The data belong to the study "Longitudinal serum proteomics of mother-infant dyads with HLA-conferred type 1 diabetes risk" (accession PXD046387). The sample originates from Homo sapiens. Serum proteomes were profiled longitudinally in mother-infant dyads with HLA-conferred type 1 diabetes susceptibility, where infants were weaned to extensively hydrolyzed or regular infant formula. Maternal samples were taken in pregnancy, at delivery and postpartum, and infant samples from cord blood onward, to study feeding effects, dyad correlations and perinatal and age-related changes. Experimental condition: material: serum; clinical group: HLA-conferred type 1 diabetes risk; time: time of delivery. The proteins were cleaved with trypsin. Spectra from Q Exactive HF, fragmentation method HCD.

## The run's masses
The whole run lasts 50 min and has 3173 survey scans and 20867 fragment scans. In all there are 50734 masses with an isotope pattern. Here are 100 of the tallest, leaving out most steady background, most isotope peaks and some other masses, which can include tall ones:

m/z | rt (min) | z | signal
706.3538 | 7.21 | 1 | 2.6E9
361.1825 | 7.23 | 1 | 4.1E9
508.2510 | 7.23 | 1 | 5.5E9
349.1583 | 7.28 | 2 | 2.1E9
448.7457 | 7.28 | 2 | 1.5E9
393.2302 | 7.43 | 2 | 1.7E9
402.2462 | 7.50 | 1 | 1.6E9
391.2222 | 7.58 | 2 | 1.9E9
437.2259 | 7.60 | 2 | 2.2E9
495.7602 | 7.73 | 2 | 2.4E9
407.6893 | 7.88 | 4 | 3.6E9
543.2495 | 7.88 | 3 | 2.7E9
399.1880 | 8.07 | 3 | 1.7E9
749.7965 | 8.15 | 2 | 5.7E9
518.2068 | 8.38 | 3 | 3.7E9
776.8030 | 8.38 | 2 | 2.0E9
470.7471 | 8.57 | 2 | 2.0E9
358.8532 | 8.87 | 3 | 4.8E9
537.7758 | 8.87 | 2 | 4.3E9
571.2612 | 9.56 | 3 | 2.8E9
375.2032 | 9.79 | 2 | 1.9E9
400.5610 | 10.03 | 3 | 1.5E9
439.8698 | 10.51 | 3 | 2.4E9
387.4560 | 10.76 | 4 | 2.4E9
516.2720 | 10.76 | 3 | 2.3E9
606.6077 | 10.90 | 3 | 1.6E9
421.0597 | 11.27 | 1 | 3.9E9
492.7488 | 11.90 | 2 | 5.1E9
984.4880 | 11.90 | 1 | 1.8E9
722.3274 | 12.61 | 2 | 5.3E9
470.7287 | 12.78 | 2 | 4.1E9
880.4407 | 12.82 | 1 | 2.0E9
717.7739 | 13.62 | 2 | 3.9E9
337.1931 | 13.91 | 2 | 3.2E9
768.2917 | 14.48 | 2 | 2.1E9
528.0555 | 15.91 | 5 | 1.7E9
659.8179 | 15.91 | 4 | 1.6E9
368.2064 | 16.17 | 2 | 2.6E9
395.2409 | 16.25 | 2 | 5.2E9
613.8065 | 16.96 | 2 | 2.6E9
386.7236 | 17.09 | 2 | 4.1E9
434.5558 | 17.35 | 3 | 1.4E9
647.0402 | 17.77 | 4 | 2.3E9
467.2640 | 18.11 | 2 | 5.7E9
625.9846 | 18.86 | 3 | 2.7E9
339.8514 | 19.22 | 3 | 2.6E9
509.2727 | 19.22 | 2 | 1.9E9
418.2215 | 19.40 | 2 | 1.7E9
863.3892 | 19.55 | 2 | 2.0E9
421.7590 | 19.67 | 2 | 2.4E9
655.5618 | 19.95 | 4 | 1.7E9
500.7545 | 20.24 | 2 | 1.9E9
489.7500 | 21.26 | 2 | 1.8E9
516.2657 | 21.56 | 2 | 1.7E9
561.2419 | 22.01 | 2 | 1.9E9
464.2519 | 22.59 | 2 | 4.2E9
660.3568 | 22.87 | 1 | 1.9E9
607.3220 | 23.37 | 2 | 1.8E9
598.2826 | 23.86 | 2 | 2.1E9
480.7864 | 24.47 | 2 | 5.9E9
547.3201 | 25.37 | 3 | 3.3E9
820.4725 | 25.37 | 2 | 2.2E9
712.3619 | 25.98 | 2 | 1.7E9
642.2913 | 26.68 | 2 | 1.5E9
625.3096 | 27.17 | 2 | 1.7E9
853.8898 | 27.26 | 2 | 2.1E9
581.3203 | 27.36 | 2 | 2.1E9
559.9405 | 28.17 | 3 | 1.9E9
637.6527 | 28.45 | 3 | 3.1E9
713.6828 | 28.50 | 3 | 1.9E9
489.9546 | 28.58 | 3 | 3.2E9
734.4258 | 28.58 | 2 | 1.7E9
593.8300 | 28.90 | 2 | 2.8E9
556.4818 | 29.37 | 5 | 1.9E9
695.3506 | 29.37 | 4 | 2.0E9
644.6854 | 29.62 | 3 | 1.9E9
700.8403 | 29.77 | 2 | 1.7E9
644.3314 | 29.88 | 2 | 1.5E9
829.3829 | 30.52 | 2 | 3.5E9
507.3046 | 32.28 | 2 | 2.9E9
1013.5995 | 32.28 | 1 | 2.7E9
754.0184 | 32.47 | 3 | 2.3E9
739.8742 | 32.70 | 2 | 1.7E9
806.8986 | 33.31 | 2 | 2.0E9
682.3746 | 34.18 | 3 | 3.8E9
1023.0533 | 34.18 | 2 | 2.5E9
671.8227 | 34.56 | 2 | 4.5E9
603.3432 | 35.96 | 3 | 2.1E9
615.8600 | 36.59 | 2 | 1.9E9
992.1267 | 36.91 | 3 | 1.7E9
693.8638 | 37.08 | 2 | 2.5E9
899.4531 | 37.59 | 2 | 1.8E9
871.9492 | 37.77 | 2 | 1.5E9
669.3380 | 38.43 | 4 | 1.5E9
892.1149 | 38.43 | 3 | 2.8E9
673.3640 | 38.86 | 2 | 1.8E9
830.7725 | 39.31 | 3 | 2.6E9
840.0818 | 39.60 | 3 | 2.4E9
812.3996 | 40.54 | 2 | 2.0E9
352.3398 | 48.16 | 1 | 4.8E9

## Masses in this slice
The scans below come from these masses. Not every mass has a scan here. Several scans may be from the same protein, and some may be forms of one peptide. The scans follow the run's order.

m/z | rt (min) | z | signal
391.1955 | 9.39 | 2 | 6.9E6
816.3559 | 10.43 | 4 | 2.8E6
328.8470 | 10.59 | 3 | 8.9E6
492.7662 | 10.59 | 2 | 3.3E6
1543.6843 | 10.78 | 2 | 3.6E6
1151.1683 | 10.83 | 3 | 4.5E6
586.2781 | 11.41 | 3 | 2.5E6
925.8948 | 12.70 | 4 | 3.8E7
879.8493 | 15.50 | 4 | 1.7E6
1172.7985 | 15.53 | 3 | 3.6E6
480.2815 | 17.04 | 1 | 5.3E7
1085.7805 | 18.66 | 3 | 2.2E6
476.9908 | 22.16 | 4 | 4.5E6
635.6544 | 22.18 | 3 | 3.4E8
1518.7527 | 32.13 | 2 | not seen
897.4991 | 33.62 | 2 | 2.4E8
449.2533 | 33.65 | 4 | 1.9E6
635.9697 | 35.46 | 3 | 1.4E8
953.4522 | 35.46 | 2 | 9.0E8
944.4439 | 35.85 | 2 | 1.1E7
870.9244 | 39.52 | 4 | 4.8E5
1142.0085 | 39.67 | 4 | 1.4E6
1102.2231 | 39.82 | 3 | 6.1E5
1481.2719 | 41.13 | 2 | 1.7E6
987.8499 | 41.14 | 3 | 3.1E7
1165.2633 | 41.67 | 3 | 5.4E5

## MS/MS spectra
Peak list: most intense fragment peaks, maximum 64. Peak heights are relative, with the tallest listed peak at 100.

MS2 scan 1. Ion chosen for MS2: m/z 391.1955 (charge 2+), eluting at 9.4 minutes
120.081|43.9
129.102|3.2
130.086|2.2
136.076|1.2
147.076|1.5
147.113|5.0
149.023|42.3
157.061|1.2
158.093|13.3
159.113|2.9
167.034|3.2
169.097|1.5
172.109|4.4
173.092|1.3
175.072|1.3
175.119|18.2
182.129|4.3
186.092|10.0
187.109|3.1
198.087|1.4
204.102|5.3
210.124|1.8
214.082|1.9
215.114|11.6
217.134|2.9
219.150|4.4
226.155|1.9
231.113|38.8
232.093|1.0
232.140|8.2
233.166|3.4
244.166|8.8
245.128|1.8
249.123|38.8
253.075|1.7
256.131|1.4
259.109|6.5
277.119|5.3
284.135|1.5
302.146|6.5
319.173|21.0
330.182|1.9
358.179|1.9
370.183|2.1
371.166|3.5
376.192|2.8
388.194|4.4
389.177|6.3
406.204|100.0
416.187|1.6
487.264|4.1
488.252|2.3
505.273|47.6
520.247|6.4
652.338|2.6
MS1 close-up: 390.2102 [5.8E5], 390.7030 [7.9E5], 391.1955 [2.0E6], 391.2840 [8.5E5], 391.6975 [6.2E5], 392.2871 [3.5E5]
Leading candidate: EFVSSGR [0.99]
From: Complement C1r subcomponent-like protein (C1RL, Q9NZP8)
Peak identities:
175.119: y1
232.140: y2
319.173: y3
406.204: y4
505.273: y5
652.338: y6
277.119: b2
158.093: y1-NH3
215.114: y2-NH3
302.146: y3-NH3
388.194: y4-H2O
389.177: y4-NH3
487.264: y5-H2O
259.109: b2-H2O
358.179: b3-H2O
249.123: a2
147.076: SS-CO internal
157.061: SS-H2O internal
159.113: VS-CO internal
169.097: VS-H2O internal
175.072: SS internal
187.109: VS internal
214.082: SSG-H2O internal
232.093: SSG internal
120.081: immonium F

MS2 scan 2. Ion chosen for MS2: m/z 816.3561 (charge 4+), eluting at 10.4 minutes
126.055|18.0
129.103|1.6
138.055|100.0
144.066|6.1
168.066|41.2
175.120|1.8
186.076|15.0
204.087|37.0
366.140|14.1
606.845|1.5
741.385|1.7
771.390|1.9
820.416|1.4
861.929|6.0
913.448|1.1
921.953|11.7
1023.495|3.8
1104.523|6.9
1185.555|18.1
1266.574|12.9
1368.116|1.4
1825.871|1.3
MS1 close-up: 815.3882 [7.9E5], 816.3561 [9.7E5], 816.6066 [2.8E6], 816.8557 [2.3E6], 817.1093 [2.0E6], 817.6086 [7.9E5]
Leading candidate: TKPREEQFN(+1622.58)STFR [0.90]
From: Immunoglobulin heavy constant gamma 2 (IGHG2, P01859)
Peak identities:
175.120: y1
771.390: y6
741.385: b6
138.055: HexNAc fragment oxonium
144.066: HexNAc fragment oxonium
168.066: HexNAc-2H2O oxonium
186.076: HexNAc-H2O oxonium
204.087: HexNAc oxonium
366.140: HexHexNAc oxonium
820.416: Y0++
921.953: Y1++
1023.495: Y2++
1104.523: Y3++
1185.555: Y4++
1266.574: Y5++

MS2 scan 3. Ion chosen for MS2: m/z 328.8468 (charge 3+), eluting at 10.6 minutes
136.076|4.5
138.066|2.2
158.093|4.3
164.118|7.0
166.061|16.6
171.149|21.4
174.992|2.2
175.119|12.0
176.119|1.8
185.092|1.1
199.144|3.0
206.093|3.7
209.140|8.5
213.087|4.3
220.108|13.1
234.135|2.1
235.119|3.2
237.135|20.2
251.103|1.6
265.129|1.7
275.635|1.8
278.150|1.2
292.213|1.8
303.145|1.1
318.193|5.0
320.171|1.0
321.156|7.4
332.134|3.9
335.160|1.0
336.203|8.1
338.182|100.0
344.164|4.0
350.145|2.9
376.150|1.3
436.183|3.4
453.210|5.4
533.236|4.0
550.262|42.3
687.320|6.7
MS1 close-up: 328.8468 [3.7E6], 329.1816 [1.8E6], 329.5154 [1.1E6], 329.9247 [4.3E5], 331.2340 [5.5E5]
Leading candidate: VVVHPDYR [0.99]
From: Complement C1r subcomponent-like protein (C1RL, Q9NZP8)
Peak identities:
175.119: y1
338.182: y2
453.210: y3
550.262: y4
275.635: y4++
687.320: y5
344.164: y5++
199.144: b2
158.093: y1-NH3
320.171: y2-H2O
321.156: y2-NH3
436.183: y3-NH3
533.236: y4-NH3
335.160: y5-H2O++
171.149: a2
185.092: PD-CO internal
209.140: VH-CO internal
213.087: PD internal
235.119: HP internal
237.135: VH internal
336.203: VVH internal
350.145: HPD internal
376.150: PDY internal
136.076: immonium Y

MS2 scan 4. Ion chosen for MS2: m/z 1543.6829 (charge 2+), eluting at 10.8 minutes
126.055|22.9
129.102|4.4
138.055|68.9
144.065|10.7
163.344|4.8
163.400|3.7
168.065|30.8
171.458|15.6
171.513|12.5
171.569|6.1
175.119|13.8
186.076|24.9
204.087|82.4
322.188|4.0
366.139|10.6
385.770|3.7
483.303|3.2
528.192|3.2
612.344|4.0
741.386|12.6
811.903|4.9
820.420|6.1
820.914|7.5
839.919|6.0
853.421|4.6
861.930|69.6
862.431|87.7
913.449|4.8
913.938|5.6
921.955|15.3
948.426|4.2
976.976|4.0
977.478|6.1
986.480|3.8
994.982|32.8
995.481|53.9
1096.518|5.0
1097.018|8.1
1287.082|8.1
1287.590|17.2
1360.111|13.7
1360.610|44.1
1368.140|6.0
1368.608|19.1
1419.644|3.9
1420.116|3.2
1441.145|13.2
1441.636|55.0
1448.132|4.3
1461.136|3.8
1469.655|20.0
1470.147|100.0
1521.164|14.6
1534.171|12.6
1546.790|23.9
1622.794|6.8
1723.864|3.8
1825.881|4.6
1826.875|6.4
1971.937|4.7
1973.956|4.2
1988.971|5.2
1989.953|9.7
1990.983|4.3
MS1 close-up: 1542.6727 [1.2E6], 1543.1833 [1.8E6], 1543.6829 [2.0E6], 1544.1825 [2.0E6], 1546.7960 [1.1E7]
Leading candidate: TKPREEQFN(+1444.53)STFR with an M+2 precursor [0.90]
From: Immunoglobulin heavy constant gamma 2 (IGHG2, P01859)
Peak identities:
175.119: y1
322.188: y2
483.303: b4
612.344: b5
741.386: b6
138.055: HexNAc fragment oxonium
144.065: HexNAc fragment oxonium
168.065: HexNAc-2H2O oxonium
186.076: HexNAc-H2O oxonium
204.087: HexNAc oxonium
366.139: HexHexNAc oxonium
528.192: Hex2HexNAc oxonium
820.420: Y0++
921.955: Y1++
994.982: Y1+Fuc++
1096.518: Y2+Fuc++
1988.971: Y1+Fuc
995.481: Y1+Fuc++ isotope
1097.018: Y2+Fuc++ isotope

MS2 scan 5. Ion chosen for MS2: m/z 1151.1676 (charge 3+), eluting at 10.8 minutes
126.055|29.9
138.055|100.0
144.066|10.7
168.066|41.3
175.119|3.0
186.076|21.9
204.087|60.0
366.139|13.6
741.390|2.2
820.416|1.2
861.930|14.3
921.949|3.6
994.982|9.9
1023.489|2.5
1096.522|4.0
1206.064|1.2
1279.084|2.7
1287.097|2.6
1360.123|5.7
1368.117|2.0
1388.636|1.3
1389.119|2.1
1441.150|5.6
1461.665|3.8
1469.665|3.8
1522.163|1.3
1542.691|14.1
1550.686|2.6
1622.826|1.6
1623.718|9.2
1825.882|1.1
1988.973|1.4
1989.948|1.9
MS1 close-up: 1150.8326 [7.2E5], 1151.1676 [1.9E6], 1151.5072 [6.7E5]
Leading candidate: no peptide assigned

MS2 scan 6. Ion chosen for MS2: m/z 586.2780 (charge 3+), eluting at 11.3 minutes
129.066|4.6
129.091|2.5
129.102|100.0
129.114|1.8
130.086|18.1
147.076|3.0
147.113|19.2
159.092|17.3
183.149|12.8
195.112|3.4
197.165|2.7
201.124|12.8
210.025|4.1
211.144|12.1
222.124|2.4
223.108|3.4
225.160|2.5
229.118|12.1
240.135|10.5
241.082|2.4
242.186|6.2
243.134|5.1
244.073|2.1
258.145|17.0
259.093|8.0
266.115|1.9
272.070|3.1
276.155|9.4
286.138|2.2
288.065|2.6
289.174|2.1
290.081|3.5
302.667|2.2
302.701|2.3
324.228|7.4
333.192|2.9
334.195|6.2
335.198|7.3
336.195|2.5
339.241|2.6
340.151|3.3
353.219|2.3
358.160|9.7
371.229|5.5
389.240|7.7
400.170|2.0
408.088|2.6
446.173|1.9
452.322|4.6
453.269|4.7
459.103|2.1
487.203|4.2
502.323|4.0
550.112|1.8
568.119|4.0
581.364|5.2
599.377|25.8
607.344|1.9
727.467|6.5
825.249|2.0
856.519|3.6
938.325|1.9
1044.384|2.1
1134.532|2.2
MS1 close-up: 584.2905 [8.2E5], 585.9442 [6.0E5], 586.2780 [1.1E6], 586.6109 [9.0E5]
Leading candidate: unknown

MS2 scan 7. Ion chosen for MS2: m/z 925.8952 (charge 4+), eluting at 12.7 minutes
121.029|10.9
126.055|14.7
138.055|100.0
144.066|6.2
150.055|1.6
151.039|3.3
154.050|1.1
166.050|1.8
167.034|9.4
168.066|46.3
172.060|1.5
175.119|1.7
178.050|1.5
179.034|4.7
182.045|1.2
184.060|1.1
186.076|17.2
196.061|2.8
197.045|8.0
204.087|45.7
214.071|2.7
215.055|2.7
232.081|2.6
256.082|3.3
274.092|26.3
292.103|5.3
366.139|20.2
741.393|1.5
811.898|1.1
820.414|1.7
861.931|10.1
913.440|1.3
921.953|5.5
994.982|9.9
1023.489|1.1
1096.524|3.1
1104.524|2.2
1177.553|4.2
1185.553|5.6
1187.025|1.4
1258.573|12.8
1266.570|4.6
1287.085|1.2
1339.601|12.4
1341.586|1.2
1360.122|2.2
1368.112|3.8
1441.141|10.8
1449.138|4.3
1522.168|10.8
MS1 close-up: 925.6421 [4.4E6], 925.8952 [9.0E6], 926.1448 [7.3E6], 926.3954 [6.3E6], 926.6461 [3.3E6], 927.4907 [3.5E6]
Leading candidate: not identified

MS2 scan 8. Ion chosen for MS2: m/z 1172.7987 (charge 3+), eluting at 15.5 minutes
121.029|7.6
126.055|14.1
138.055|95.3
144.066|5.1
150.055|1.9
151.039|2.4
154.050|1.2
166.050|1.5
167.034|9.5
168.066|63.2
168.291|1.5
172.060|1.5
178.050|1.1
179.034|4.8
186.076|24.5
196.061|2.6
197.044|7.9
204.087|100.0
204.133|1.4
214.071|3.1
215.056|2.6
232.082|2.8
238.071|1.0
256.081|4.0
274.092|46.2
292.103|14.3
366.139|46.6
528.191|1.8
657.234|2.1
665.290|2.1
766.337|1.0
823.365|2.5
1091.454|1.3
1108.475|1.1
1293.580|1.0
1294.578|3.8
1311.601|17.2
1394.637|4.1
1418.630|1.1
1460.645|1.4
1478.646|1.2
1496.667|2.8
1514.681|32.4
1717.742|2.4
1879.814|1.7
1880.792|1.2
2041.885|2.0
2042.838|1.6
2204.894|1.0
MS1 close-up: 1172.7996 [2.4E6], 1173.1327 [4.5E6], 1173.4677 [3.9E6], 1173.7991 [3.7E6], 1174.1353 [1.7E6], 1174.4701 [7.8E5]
Leading candidate: FLNN(+2204.77)GTC(+57.02)TAEGK [0.90]
From: Complement factor I (CFI, P05156)
Peak identities:
204.133: y2
665.290: y6
766.337: y7
823.365: y8
1108.475: b10
1091.454: b10-NH3
138.055: HexNAc fragment oxonium
144.066: HexNAc fragment oxonium
168.066: HexNAc-2H2O oxonium
186.076: HexNAc-H2O oxonium
204.087: HexNAc oxonium
274.092: NeuAc-H2O oxonium
292.103: NeuAc oxonium
366.139: HexHexNAc oxonium
528.191: Hex2HexNAc oxonium
657.234: HexHexNAcNeuAc oxonium
1311.601: Y0
1514.681: Y1
1717.742: Y2
1879.814: Y3
2041.885: Y4

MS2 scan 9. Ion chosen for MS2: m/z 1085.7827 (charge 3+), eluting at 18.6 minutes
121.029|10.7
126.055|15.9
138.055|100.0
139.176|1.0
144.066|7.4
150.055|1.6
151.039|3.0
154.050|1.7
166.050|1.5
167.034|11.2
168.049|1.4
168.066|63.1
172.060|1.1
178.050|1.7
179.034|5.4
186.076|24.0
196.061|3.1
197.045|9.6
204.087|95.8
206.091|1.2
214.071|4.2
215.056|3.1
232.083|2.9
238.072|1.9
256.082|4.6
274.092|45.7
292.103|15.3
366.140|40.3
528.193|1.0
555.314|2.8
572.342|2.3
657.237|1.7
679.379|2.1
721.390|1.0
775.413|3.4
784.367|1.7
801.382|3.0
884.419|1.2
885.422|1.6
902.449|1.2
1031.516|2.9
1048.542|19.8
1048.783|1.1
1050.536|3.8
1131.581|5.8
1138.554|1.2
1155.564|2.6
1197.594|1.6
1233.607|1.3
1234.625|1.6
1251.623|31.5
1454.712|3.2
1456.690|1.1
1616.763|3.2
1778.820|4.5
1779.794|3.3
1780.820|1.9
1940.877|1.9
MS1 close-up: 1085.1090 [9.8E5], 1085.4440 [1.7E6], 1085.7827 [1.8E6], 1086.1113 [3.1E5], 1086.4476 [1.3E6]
Leading candidate: AFGSNPN(+2204.77)LTK with an M+2 precursor [0.90]
From: Carboxypeptidase N subunit 2 (CPN2, P22792)
Peak identities:
572.342: y5
801.382: b8
902.449: b9
555.314: y5-NH3
784.367: b8-NH3
884.419: b9-H2O
885.422: b9-NH3
138.055: HexNAc fragment oxonium
144.066: HexNAc fragment oxonium
168.066: HexNAc-2H2O oxonium
186.076: HexNAc-H2O oxonium
204.087: HexNAc oxonium
274.092: NeuAc-H2O oxonium
292.103: NeuAc oxonium
366.140: HexHexNAc oxonium
528.193: Hex2HexNAc oxonium
657.237: HexHexNAcNeuAc oxonium
1048.542: Y0
1251.623: Y1
1454.712: Y2
1616.763: Y3
1778.820: Y4
1940.877: Y5

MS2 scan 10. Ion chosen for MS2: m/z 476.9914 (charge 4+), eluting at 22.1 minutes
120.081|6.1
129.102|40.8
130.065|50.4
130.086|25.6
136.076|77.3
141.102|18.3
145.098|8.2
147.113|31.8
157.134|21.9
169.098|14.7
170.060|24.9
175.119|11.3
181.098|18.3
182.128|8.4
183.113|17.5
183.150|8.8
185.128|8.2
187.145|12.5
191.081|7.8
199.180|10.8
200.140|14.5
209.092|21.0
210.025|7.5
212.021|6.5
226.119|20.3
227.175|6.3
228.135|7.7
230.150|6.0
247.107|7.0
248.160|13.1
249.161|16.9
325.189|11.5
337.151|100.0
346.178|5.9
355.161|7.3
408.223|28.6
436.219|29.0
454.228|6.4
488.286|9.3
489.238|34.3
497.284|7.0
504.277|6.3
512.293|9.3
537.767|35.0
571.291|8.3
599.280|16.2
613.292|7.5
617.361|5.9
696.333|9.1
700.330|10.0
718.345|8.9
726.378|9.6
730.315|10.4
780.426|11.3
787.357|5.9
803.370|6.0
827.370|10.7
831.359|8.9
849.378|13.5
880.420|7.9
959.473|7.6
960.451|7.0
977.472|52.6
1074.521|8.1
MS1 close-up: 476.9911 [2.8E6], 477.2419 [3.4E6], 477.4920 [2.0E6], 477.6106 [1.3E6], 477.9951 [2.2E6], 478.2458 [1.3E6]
Leading candidate: EPQVYTLPPSREEMTK [0.99]
From: Immunoglobulin heavy constant gamma 2 (IGHG2, P01859) (or a close relative)
Peak identities:
147.113: y1
248.160: y2
880.420: y7
977.472: y8
489.238: y8++
1074.521: y9
537.767: y9++
355.161: b3
454.228: b4
718.345: b6
129.102: y1-H2O
130.086: y1-NH3
230.150: y2-H2O
181.098: y3-H2O++
959.473: y8-H2O
960.451: y8-NH3
209.092: b2-H2O
337.151: b3-H2O
436.219: b4-H2O
599.280: b5-H2O
700.330: b6-H2O
200.140: QV-CO internal
226.119: PQ internal
228.135: QV internal
325.189: PQV internal
696.333: PPSREE internal
730.315: PSREEM internal
136.076: immonium Y

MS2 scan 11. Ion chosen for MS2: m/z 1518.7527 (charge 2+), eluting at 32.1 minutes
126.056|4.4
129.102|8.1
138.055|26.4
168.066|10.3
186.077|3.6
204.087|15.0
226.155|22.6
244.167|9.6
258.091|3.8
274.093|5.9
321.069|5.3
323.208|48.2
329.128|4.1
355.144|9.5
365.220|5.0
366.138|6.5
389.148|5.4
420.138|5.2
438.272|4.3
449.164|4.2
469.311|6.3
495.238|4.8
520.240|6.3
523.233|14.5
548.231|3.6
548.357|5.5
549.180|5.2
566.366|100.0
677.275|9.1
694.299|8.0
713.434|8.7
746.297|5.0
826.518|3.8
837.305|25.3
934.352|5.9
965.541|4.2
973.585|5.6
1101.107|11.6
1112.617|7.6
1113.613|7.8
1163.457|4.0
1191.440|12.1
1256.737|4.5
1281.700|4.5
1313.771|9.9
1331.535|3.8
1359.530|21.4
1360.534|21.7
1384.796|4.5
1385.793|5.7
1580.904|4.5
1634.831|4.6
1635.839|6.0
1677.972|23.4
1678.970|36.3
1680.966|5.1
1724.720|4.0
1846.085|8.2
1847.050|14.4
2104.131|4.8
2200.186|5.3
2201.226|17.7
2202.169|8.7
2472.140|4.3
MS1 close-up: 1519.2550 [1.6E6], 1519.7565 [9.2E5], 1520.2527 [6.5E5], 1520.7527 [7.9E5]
Leading candidate: KC(+57.02)C(+57.02)VEC(+57.02)PPC(+57.02)PAPPVAGPSVFLFPPKPK [0.99]
From: Immunoglobulin heavy constant gamma 2 (IGHG2, P01859)
Peak identities:
244.167: y2
469.311: y4
566.366: y5
713.434: y6
826.518: y7
973.585: y8
1256.737: y11
1313.771: y12
1384.796: y13
1677.972: y16
2200.186: y21
449.164: b3
548.231: b4
677.275: b5
837.305: b6
934.352: b7
1191.440: b9
1359.530: b11
129.102: y1-H2O
226.155: y2-H2O
520.240: a4
1331.535: a11
323.208: PPK internal
329.128: C(+57.02)PA internal
355.144: C(+57.02)PP internal
365.220: APPV internal
389.148: C(+57.02)VE internal
420.138: C(+57.02)C(+57.02)V internal
523.233: PPC(+57.02)PA internal
549.180: C(+57.02)C(+57.02)VE internal
1360.534: b11 isotope
1385.793: y13 isotope
1678.970: y16 isotope

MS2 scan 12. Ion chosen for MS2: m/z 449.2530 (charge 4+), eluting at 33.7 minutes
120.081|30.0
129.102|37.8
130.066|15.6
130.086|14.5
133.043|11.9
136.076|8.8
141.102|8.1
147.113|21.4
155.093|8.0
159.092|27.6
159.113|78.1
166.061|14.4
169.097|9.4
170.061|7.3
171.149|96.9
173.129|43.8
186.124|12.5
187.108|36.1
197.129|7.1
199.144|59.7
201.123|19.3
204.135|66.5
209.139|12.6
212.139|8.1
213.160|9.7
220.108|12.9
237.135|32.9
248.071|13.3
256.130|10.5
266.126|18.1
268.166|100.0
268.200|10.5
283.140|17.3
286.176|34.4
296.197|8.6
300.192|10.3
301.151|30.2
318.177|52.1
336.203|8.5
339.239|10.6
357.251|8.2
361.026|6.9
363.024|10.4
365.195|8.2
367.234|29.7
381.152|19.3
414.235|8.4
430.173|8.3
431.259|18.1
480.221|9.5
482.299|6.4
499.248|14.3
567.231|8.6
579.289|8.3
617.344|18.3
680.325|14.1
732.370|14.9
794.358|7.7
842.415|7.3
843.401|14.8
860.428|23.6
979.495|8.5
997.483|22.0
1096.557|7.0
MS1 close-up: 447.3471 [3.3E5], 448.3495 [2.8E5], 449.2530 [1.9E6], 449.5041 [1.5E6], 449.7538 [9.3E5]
Leading candidate: VVSVLTVVHQDWLNGK [0.99]
From: Immunoglobulin heavy constant gamma 2 (IGHG2, P01859)
Peak identities:
147.113: y1
204.135: y2
318.177: y3
431.259: y4
617.344: y5
732.370: y6
860.428: y7
997.483: y8
499.248: y8++
1096.557: y9
199.144: b2
286.176: b3
129.102: y1-H2O
130.086: y1-NH3
186.124: y2-H2O
187.108: y2-NH3
301.151: y3-NH3
414.235: y4-NH3
842.415: y7-H2O
843.401: y7-NH3
268.166: b3-H2O
367.234: b4-H2O
171.149: a2
173.129: TV-CO internal
201.123: TV internal
209.139: VH-CO internal
213.160: VL internal
237.135: VH internal
266.126: HQ internal
300.192: SVL internal
336.203: VVH internal
365.195: VHQ internal
381.152: HQD internal
430.173: QDW internal
480.221: VHQD internal
567.231: HQDW internal
159.092: immonium W

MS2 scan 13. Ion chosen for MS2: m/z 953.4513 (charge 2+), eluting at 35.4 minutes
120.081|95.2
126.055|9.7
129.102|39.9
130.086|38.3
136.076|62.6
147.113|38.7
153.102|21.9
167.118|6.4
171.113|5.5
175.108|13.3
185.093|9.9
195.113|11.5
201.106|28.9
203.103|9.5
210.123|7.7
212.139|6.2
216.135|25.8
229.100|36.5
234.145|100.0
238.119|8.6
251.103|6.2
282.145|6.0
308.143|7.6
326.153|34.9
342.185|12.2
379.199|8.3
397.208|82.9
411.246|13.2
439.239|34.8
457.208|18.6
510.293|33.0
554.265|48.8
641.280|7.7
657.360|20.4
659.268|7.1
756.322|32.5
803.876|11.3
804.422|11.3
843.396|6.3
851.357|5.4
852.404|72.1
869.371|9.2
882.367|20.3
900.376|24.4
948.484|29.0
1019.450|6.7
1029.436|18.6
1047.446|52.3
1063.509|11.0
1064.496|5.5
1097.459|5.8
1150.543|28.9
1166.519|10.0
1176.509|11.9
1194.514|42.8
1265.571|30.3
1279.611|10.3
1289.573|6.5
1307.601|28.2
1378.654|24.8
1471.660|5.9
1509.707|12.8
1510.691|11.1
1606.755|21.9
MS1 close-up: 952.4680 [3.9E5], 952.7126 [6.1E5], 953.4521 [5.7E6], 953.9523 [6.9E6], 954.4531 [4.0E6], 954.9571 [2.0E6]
Leading candidate: TTPPMLDSDGSFFLYSK [0.99]
From: Immunoglobulin heavy constant gamma 2 (IGHG2, P01859) (or a close relative)
Peak identities:
147.113: y1
234.145: y2
510.293: y4
657.360: y5
948.484: y8
1063.509: y9
1150.543: y10
1265.571: y11
1378.654: y12
1606.755: y14
803.876: y14++
852.404: y15++
203.103: b2
397.208: b4
843.396: b8
1509.707: b14
129.102: y1-H2O
130.086: y1-NH3
216.135: y2-H2O
185.093: b2-H2O
282.145: b3-H2O
379.199: b4-H2O
175.108: a2
167.118: PP-CO internal
195.113: PP internal
201.106: PM-CO internal
229.100: PM internal
251.103: YS internal
326.153: PPM internal
342.185: PML internal
439.239: PPML internal
554.265: PPMLD internal
659.268: PMLDSD internal
120.081: immonium F
136.076: immonium Y

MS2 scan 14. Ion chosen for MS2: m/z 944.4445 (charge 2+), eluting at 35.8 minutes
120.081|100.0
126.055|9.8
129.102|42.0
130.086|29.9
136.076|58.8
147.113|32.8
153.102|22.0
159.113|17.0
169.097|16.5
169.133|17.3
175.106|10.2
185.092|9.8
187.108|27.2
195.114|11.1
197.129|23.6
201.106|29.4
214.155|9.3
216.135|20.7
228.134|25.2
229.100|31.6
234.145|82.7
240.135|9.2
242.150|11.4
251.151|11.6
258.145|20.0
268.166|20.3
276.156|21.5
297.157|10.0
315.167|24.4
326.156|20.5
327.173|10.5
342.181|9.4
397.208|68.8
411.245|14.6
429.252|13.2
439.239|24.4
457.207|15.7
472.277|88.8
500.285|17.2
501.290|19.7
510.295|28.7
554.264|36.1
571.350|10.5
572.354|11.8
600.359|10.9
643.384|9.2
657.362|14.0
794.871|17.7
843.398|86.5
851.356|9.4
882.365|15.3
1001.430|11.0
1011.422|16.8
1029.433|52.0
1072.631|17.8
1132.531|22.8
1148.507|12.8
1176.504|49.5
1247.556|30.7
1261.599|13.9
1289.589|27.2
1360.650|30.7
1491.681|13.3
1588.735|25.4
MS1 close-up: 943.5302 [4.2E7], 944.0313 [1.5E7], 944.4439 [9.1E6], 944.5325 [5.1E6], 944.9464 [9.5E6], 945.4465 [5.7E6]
Relative to scan 13, the neutral mass is about 18.01 Da lighter. Shared peaks include that scan's b4, y1, y2, y4 and y5. Moved by the same mass: scan 13's b14 to 1491.681, y10 to 1132.531, y11 to 1247.556, y12 to 1360.650, y14 to 1588.735.
Leading candidate: TTPPMLDS(-18.01)DGSFFLYSK [0.75]; TTPPMLD(-18.01)SDGSFFLYSK [0.05]
Positional isomers that this scan does not fully resolve.
From: Immunoglobulin heavy constant gamma 2 (IGHG2, P01859) (or a close relative)
Peak identities (best match):
147.113: y1
234.145: y2
510.295: y4
657.362: y5
1132.531: y10
1247.556: y11
1360.650: y12
1588.735: y14
794.871: y14++
843.398: y15++
397.208: b4
1491.681: b14
129.102: y1-H2O
130.086: y1-NH3
216.135: y2-H2O
185.092: b2-H2O
175.106: a2
195.114: PP internal
201.106: PM-CO internal
229.100: PM internal
439.239: PPML internal
554.264: PPMLD internal
120.081: immonium F
136.076: immonium Y

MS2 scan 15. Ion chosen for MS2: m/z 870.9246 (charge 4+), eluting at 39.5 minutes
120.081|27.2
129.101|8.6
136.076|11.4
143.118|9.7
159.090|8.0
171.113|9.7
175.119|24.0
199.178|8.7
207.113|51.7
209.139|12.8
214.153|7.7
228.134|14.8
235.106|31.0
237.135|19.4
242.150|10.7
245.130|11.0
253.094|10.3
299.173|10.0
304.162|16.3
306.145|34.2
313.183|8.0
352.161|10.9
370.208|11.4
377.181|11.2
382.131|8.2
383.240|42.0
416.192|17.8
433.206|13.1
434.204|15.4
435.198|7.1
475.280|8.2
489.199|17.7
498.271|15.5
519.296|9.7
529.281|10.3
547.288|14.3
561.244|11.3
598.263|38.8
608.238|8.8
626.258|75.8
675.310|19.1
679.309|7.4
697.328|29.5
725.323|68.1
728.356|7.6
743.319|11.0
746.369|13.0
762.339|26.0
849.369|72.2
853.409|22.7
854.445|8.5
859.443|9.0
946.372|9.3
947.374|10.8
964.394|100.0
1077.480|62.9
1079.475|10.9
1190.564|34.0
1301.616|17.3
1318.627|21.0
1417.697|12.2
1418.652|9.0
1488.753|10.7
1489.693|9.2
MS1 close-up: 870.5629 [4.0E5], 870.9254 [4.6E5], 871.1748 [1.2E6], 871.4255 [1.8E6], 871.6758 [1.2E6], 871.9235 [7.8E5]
Leading candidate: SFAAGIQALGGTNINDAM(+15.99)LMAVQLLDSSNQEER [0.55]; SFAAGIQALGGTNINDAMLM(+15.99)AVQLLDSSNQEER [0.40]
Positional isomers that this scan does not fully resolve.
From: Inter-alpha-trypsin inhibitor heavy chain H4 (ITIH4, Q14624)
Peak identities (best match):
175.119: y1
304.162: y2
433.206: y3
675.310: y5
762.339: y6
849.369: y7
964.394: y8
1077.480: y9
1190.564: y10
1318.627: y11
1417.697: y12
235.106: b2
306.145: b3
377.181: b4
434.204: b5
547.288: b6
947.374: y8-NH3
416.192: b5-H2O
529.281: b6-H2O
207.113: a2
519.296: a6
143.118: GI-CO internal
171.113: GI internal
228.134: NI internal
242.150: IQ internal
245.130: LM internal
299.173: GIQ internal
370.208: AGIQ internal
120.081: immonium F

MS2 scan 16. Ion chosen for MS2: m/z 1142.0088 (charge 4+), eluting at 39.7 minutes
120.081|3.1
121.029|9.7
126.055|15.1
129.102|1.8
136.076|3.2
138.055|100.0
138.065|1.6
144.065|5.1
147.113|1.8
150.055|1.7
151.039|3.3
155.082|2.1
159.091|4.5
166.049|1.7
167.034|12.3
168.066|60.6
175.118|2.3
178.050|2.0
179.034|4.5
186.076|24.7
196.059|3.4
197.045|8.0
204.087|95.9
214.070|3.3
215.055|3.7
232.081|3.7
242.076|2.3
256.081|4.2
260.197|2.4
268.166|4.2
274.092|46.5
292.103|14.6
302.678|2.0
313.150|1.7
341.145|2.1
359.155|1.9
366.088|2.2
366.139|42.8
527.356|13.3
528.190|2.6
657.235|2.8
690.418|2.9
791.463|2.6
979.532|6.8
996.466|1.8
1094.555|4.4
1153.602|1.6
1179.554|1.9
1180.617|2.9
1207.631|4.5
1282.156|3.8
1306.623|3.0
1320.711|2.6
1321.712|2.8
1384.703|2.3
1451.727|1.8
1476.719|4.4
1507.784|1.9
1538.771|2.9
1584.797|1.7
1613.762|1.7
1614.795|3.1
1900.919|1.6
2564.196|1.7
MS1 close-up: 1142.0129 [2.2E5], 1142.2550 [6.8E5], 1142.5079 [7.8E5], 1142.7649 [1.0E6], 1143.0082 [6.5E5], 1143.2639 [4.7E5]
Leading candidate: KAFITN(+2204.77)FSMIIDGMTYPGIIK [0.90]
From: Inter-alpha-trypsin inhibitor heavy chain H4 (ITIH4, Q14624)
Peak identities:
147.113: y1
260.197: y2
527.356: y5
690.418: y6
791.463: y7
979.532: y9
1094.555: y10
1207.631: y11
1320.711: y12
1538.771: y14
1900.919: y17
1153.602: b10
129.102: y1-H2O
138.055: HexNAc fragment oxonium
144.065: HexNAc fragment oxonium
168.066: HexNAc-2H2O oxonium
186.076: HexNAc-H2O oxonium
204.087: HexNAc oxonium
274.092: NeuAc-H2O oxonium
292.103: NeuAc oxonium
366.139: HexHexNAc oxonium
528.190: Hex2HexNAc oxonium
657.235: HexHexNAcNeuAc oxonium
1180.617: Y0++
1282.156: Y1++
155.082: PG internal
268.166: PGI internal
120.081: immonium F
136.076: immonium Y
1321.712: y12 isotope

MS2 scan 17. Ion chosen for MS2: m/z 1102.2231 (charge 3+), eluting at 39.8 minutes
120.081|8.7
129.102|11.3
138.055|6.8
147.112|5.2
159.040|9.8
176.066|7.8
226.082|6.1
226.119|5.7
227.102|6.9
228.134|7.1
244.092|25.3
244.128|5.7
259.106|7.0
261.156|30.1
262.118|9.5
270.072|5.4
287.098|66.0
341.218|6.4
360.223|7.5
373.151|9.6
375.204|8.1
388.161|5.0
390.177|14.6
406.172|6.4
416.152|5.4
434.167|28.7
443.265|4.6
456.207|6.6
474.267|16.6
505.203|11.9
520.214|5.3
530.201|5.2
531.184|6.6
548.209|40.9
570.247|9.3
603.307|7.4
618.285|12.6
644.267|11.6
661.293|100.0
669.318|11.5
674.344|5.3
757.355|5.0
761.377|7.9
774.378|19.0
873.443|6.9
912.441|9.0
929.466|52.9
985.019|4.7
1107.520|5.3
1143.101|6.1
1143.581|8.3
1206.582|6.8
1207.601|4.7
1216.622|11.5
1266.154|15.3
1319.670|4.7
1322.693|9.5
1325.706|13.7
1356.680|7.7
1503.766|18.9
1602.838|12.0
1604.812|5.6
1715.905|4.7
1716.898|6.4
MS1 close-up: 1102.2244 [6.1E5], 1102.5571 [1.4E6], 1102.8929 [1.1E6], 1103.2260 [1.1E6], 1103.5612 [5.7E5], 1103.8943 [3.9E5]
Leading candidate: (+43.01)-DQFNLIVFSTEATQWRPSLVPASAENVNK [0.80]
From: Inter-alpha-trypsin inhibitor heavy chain H4 (ITIH4, Q14624), if the peptide is right
Peak identities:
147.112: y1
261.156: y2
360.223: y3
474.267: y4
603.307: y5
674.344: y6
761.377: y7
929.466: y9
1325.706: y13
1216.622: y22++
1266.154: y23++
1322.693: y24++
159.040: b1
287.098: b2
434.167: b3
548.209: b4
661.293: b5
774.378: b6
873.443: b7
129.102: y1-H2O
244.128: y2-NH3
912.441: y9-NH3
1207.601: y22-H2O++
270.072: b2-NH3
416.152: b3-H2O
530.201: b4-H2O
531.184: b4-NH3
644.267: b5-NH3
757.355: b6-NH3
259.106: a2
406.172: a3
520.214: a4
226.082: EN-H2O internal
228.134: NL internal
244.092: EN internal
262.118: FN internal
341.218: NLI internal
375.204: FNL internal
390.177: QFN internal
456.207: PASAE internal
570.247: PASAEN internal
120.081: immonium F

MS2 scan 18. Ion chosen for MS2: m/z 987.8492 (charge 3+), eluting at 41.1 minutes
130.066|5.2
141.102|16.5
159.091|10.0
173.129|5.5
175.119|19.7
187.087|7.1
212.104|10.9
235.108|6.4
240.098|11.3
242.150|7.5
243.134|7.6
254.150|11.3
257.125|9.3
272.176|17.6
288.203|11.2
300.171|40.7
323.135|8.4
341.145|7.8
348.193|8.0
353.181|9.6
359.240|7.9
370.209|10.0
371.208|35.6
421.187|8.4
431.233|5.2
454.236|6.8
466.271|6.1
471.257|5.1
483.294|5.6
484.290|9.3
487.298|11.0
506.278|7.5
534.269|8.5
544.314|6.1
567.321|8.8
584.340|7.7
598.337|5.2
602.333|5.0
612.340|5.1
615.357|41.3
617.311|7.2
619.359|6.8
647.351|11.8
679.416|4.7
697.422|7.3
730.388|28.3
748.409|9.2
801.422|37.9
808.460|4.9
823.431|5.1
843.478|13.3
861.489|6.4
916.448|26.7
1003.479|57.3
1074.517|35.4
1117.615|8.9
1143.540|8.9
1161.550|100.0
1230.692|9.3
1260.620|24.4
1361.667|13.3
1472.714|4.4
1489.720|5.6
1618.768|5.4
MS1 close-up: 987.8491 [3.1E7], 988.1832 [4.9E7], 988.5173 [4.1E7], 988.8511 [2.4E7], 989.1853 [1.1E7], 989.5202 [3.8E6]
Leading candidate: LWAYLTIQQLLEQTVSASDADQQALR [0.99]
From: Inter-alpha-trypsin inhibitor heavy chain H4 (ITIH4, Q14624)
Peak identities:
175.119: y1
288.203: y2
359.240: y3
487.298: y4
615.357: y5
730.388: y6
801.422: y7
916.448: y8
1003.479: y9
1074.517: y10
1161.550: y11
1260.620: y12
1361.667: y13
1489.720: y14
1618.768: y15
300.171: b2
371.208: b3
534.269: b4
647.351: b5
748.409: b6
861.489: b7
1117.615: b9
1230.692: b10
598.337: y5-NH3
1143.540: y11-H2O
843.478: b7-H2O
272.176: a2
506.278: a4
619.359: a5
235.108: AY internal
242.150: IQ internal
243.134: LE internal
257.125: QQ internal
348.193: AYL internal
370.209: IQQ internal
421.187: WAY internal
471.257: TIQQ internal
483.294: IQQL internal
159.091: immonium W

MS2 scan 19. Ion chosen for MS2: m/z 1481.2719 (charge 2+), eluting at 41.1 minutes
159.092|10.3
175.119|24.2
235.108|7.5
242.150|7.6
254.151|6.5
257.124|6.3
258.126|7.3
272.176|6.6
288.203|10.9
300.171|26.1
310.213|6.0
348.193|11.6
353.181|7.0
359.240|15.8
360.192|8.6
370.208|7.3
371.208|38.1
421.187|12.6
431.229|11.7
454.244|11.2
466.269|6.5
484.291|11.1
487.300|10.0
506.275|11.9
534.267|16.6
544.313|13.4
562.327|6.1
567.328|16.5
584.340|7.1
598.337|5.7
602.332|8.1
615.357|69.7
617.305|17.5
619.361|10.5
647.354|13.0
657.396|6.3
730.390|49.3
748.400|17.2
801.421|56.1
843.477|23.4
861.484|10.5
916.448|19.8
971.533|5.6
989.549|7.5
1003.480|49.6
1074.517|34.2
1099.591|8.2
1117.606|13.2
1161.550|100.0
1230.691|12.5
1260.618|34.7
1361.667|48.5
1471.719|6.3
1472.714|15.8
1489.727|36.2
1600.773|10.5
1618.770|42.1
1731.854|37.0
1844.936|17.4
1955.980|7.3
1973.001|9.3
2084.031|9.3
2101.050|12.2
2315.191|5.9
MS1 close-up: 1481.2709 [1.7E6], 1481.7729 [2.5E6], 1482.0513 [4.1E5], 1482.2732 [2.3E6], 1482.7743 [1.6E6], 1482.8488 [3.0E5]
Same neutral mass as scan 18, at another charge and at about the same time. Recurring here: that scan's y8, y9, y10, y11, y12, y13, y14 and y15.
Leading candidate: LWAYLTIQQLLEQTVSASDADQQALR [0.99]
From: Inter-alpha-trypsin inhibitor heavy chain H4 (ITIH4, Q14624)
Peak identities:
175.119: y1
288.203: y2
359.240: y3
487.300: y4
615.357: y5
730.390: y6
801.421: y7
916.448: y8
1003.480: y9
1074.517: y10
1161.550: y11
1260.618: y12
1361.667: y13
1489.727: y14
1618.770: y15
1731.854: y16
1844.936: y17
1973.001: y18
2101.050: y19
2315.191: y21
300.171: b2
371.208: b3
534.267: b4
647.354: b5
748.400: b6
861.484: b7
989.549: b8
1117.606: b9
1230.691: b10
598.337: y5-NH3
1471.719: y14-H2O
1955.980: y18-NH3
2084.031: y19-NH3
843.477: b7-H2O
971.533: b8-H2O
1099.591: b9-H2O
272.176: a2
506.275: a4
619.361: a5
235.108: AY internal
242.150: IQ internal
257.124: QQ internal
258.126: WA internal
348.193: AYL internal
370.208: IQQ internal
421.187: WAY internal
159.092: immonium W

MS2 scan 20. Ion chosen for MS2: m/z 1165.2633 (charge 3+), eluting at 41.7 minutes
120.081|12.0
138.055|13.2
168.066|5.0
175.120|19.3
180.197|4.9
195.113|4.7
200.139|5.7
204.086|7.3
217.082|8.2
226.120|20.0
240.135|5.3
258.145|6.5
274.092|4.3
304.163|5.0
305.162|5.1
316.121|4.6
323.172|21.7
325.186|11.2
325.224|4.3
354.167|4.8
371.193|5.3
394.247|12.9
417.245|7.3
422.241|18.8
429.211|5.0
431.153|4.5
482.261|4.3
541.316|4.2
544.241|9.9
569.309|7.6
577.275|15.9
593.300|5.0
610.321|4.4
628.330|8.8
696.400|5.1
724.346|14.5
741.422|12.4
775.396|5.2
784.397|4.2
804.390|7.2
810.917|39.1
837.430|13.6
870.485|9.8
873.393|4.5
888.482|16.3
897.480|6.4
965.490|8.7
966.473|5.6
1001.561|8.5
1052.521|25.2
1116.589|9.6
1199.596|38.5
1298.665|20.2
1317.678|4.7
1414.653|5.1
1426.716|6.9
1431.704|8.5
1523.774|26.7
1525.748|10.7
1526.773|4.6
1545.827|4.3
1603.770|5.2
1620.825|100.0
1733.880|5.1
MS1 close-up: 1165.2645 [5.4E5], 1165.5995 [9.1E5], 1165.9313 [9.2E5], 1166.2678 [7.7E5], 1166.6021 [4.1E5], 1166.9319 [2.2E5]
Leading candidate: LGSLQELFLDSNNISELPPQVFSQLFC(+57.02)LER [0.99]
From: Carboxypeptidase N subunit 2 (CPN2, P22792)
Peak identities:
175.120: y1
304.163: y2
417.245: y3
577.275: y4
724.346: y5
837.430: y6
965.490: y7
1052.521: y8
1199.596: y9
1298.665: y10
1426.716: y11
1523.774: y12
1620.825: y13
810.917: y13++
1733.880: y14
258.145: b3
628.330: b6
741.422: b7
888.482: b8
1001.561: b9
1116.589: b10
1317.678: b12
1431.704: b13
354.167: y5-NH3++
1603.770: y13-NH3
966.473: y16-H2O++
240.135: b3-H2O
482.261: b5-NH3
610.321: b6-H2O
870.485: b8-H2O
1526.773: b14-H2O
195.113: PP internal
217.082: SE internal
226.120: PQ internal
323.172: PPQ internal
325.186: PQV internal
371.193: LQE internal
422.241: PPQV internal
429.211: SNNI internal
431.153: DSNN internal
569.309: PPQVF internal
120.081: immonium F

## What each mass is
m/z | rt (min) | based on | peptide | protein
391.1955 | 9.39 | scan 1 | EFVSSGR | C1RL
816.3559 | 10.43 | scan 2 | TKPREEQFN(+1622.58)STFR | IGHG2
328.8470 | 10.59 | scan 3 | VVVHPDYR | C1RL
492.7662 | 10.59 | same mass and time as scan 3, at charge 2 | VVVHPDYR | C1RL
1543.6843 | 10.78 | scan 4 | TKPREEQFN(+1444.53)STFR with an M+2 precursor | IGHG2
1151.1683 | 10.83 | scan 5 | unlabelled | -
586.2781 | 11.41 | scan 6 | unlabelled | -
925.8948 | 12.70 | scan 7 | unlabelled | -
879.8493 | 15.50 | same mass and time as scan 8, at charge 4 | FLNN(+2204.77)GTC(+57.02)TAEGK | CFI
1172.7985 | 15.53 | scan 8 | FLNN(+2204.77)GTC(+57.02)TAEGK | CFI
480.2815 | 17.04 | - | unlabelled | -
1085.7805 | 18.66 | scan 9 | AFGSNPN(+2204.77)LTK with an M+2 precursor | CPN2
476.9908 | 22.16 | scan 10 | EPQVYTLPPSREEMTK | IGHG2 (or a close relative)
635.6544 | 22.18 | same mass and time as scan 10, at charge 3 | EPQVYTLPPSREEMTK | IGHG2 (or a close relative)
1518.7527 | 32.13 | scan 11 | KC(+57.02)C(+57.02)VEC(+57.02)PPC(+57.02)PAPPVAGPSVFLFPPKPK | IGHG2
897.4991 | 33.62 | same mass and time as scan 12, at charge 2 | VVSVLTVVHQDWLNGK | IGHG2
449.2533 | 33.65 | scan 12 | VVSVLTVVHQDWLNGK | IGHG2
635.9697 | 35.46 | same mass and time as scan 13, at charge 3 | TTPPMLDSDGSFFLYSK | IGHG2 (or a close relative)
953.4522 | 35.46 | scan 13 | TTPPMLDSDGSFFLYSK | IGHG2 (or a close relative)
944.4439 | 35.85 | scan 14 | TTPPMLDS(-18.01)DGSFFLYSK (site uncertain) | IGHG2 (or a close relative)
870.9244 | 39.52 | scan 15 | SFAAGIQALGGTNINDAM(+15.99)LMAVQLLDSSNQEER (site uncertain) | ITIH4
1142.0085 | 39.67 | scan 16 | KAFITN(+2204.77)FSMIIDGMTYPGIIK | ITIH4
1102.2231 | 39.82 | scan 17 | (+43.01)-DQFNLIVFSTEATQWRPSLVPASAENVNK (uncertain) | ITIH4, if the peptide is right
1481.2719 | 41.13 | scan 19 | LWAYLTIQQLLEQTVSASDADQQALR | ITIH4
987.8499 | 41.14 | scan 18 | LWAYLTIQQLLEQTVSASDADQQALR | ITIH4
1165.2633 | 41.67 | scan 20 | LGSLQELFLDSNNISELPPQVFSQLFC(+57.02)LER | CPN2

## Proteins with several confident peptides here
- Scans 1 and 3: 2 peptides of Complement C1r subcomponent-like protein (C1RL, Q9NZP8). These scans cover residues 127-133 and 322-329 of its 487 residues.
- Scans 2, 4, 10, 11, 12, 13 and 14: 5 peptides of Immunoglobulin heavy constant gamma 2 (IGHG2, P01859). These scans cover residues 101-127, 168-196, 224-239 and 272-288 of its 395 residues. 2 of the peptides could also come from a close relative.
- Scans 9 and 20: 2 peptides of Carboxypeptidase N subunit 2 (CPN2, P22792). These scans cover residues 68-77 and 216-245 of its 545 residues.
- Scans 15, 16, 18 and 19: 3 peptides of Inter-alpha-trypsin inhibitor heavy chain H4 (ITIH4, Q14624). These scans cover residues 76-96, 339-371 and 547-572 of its 930 residues. Scan 17 may belong here too.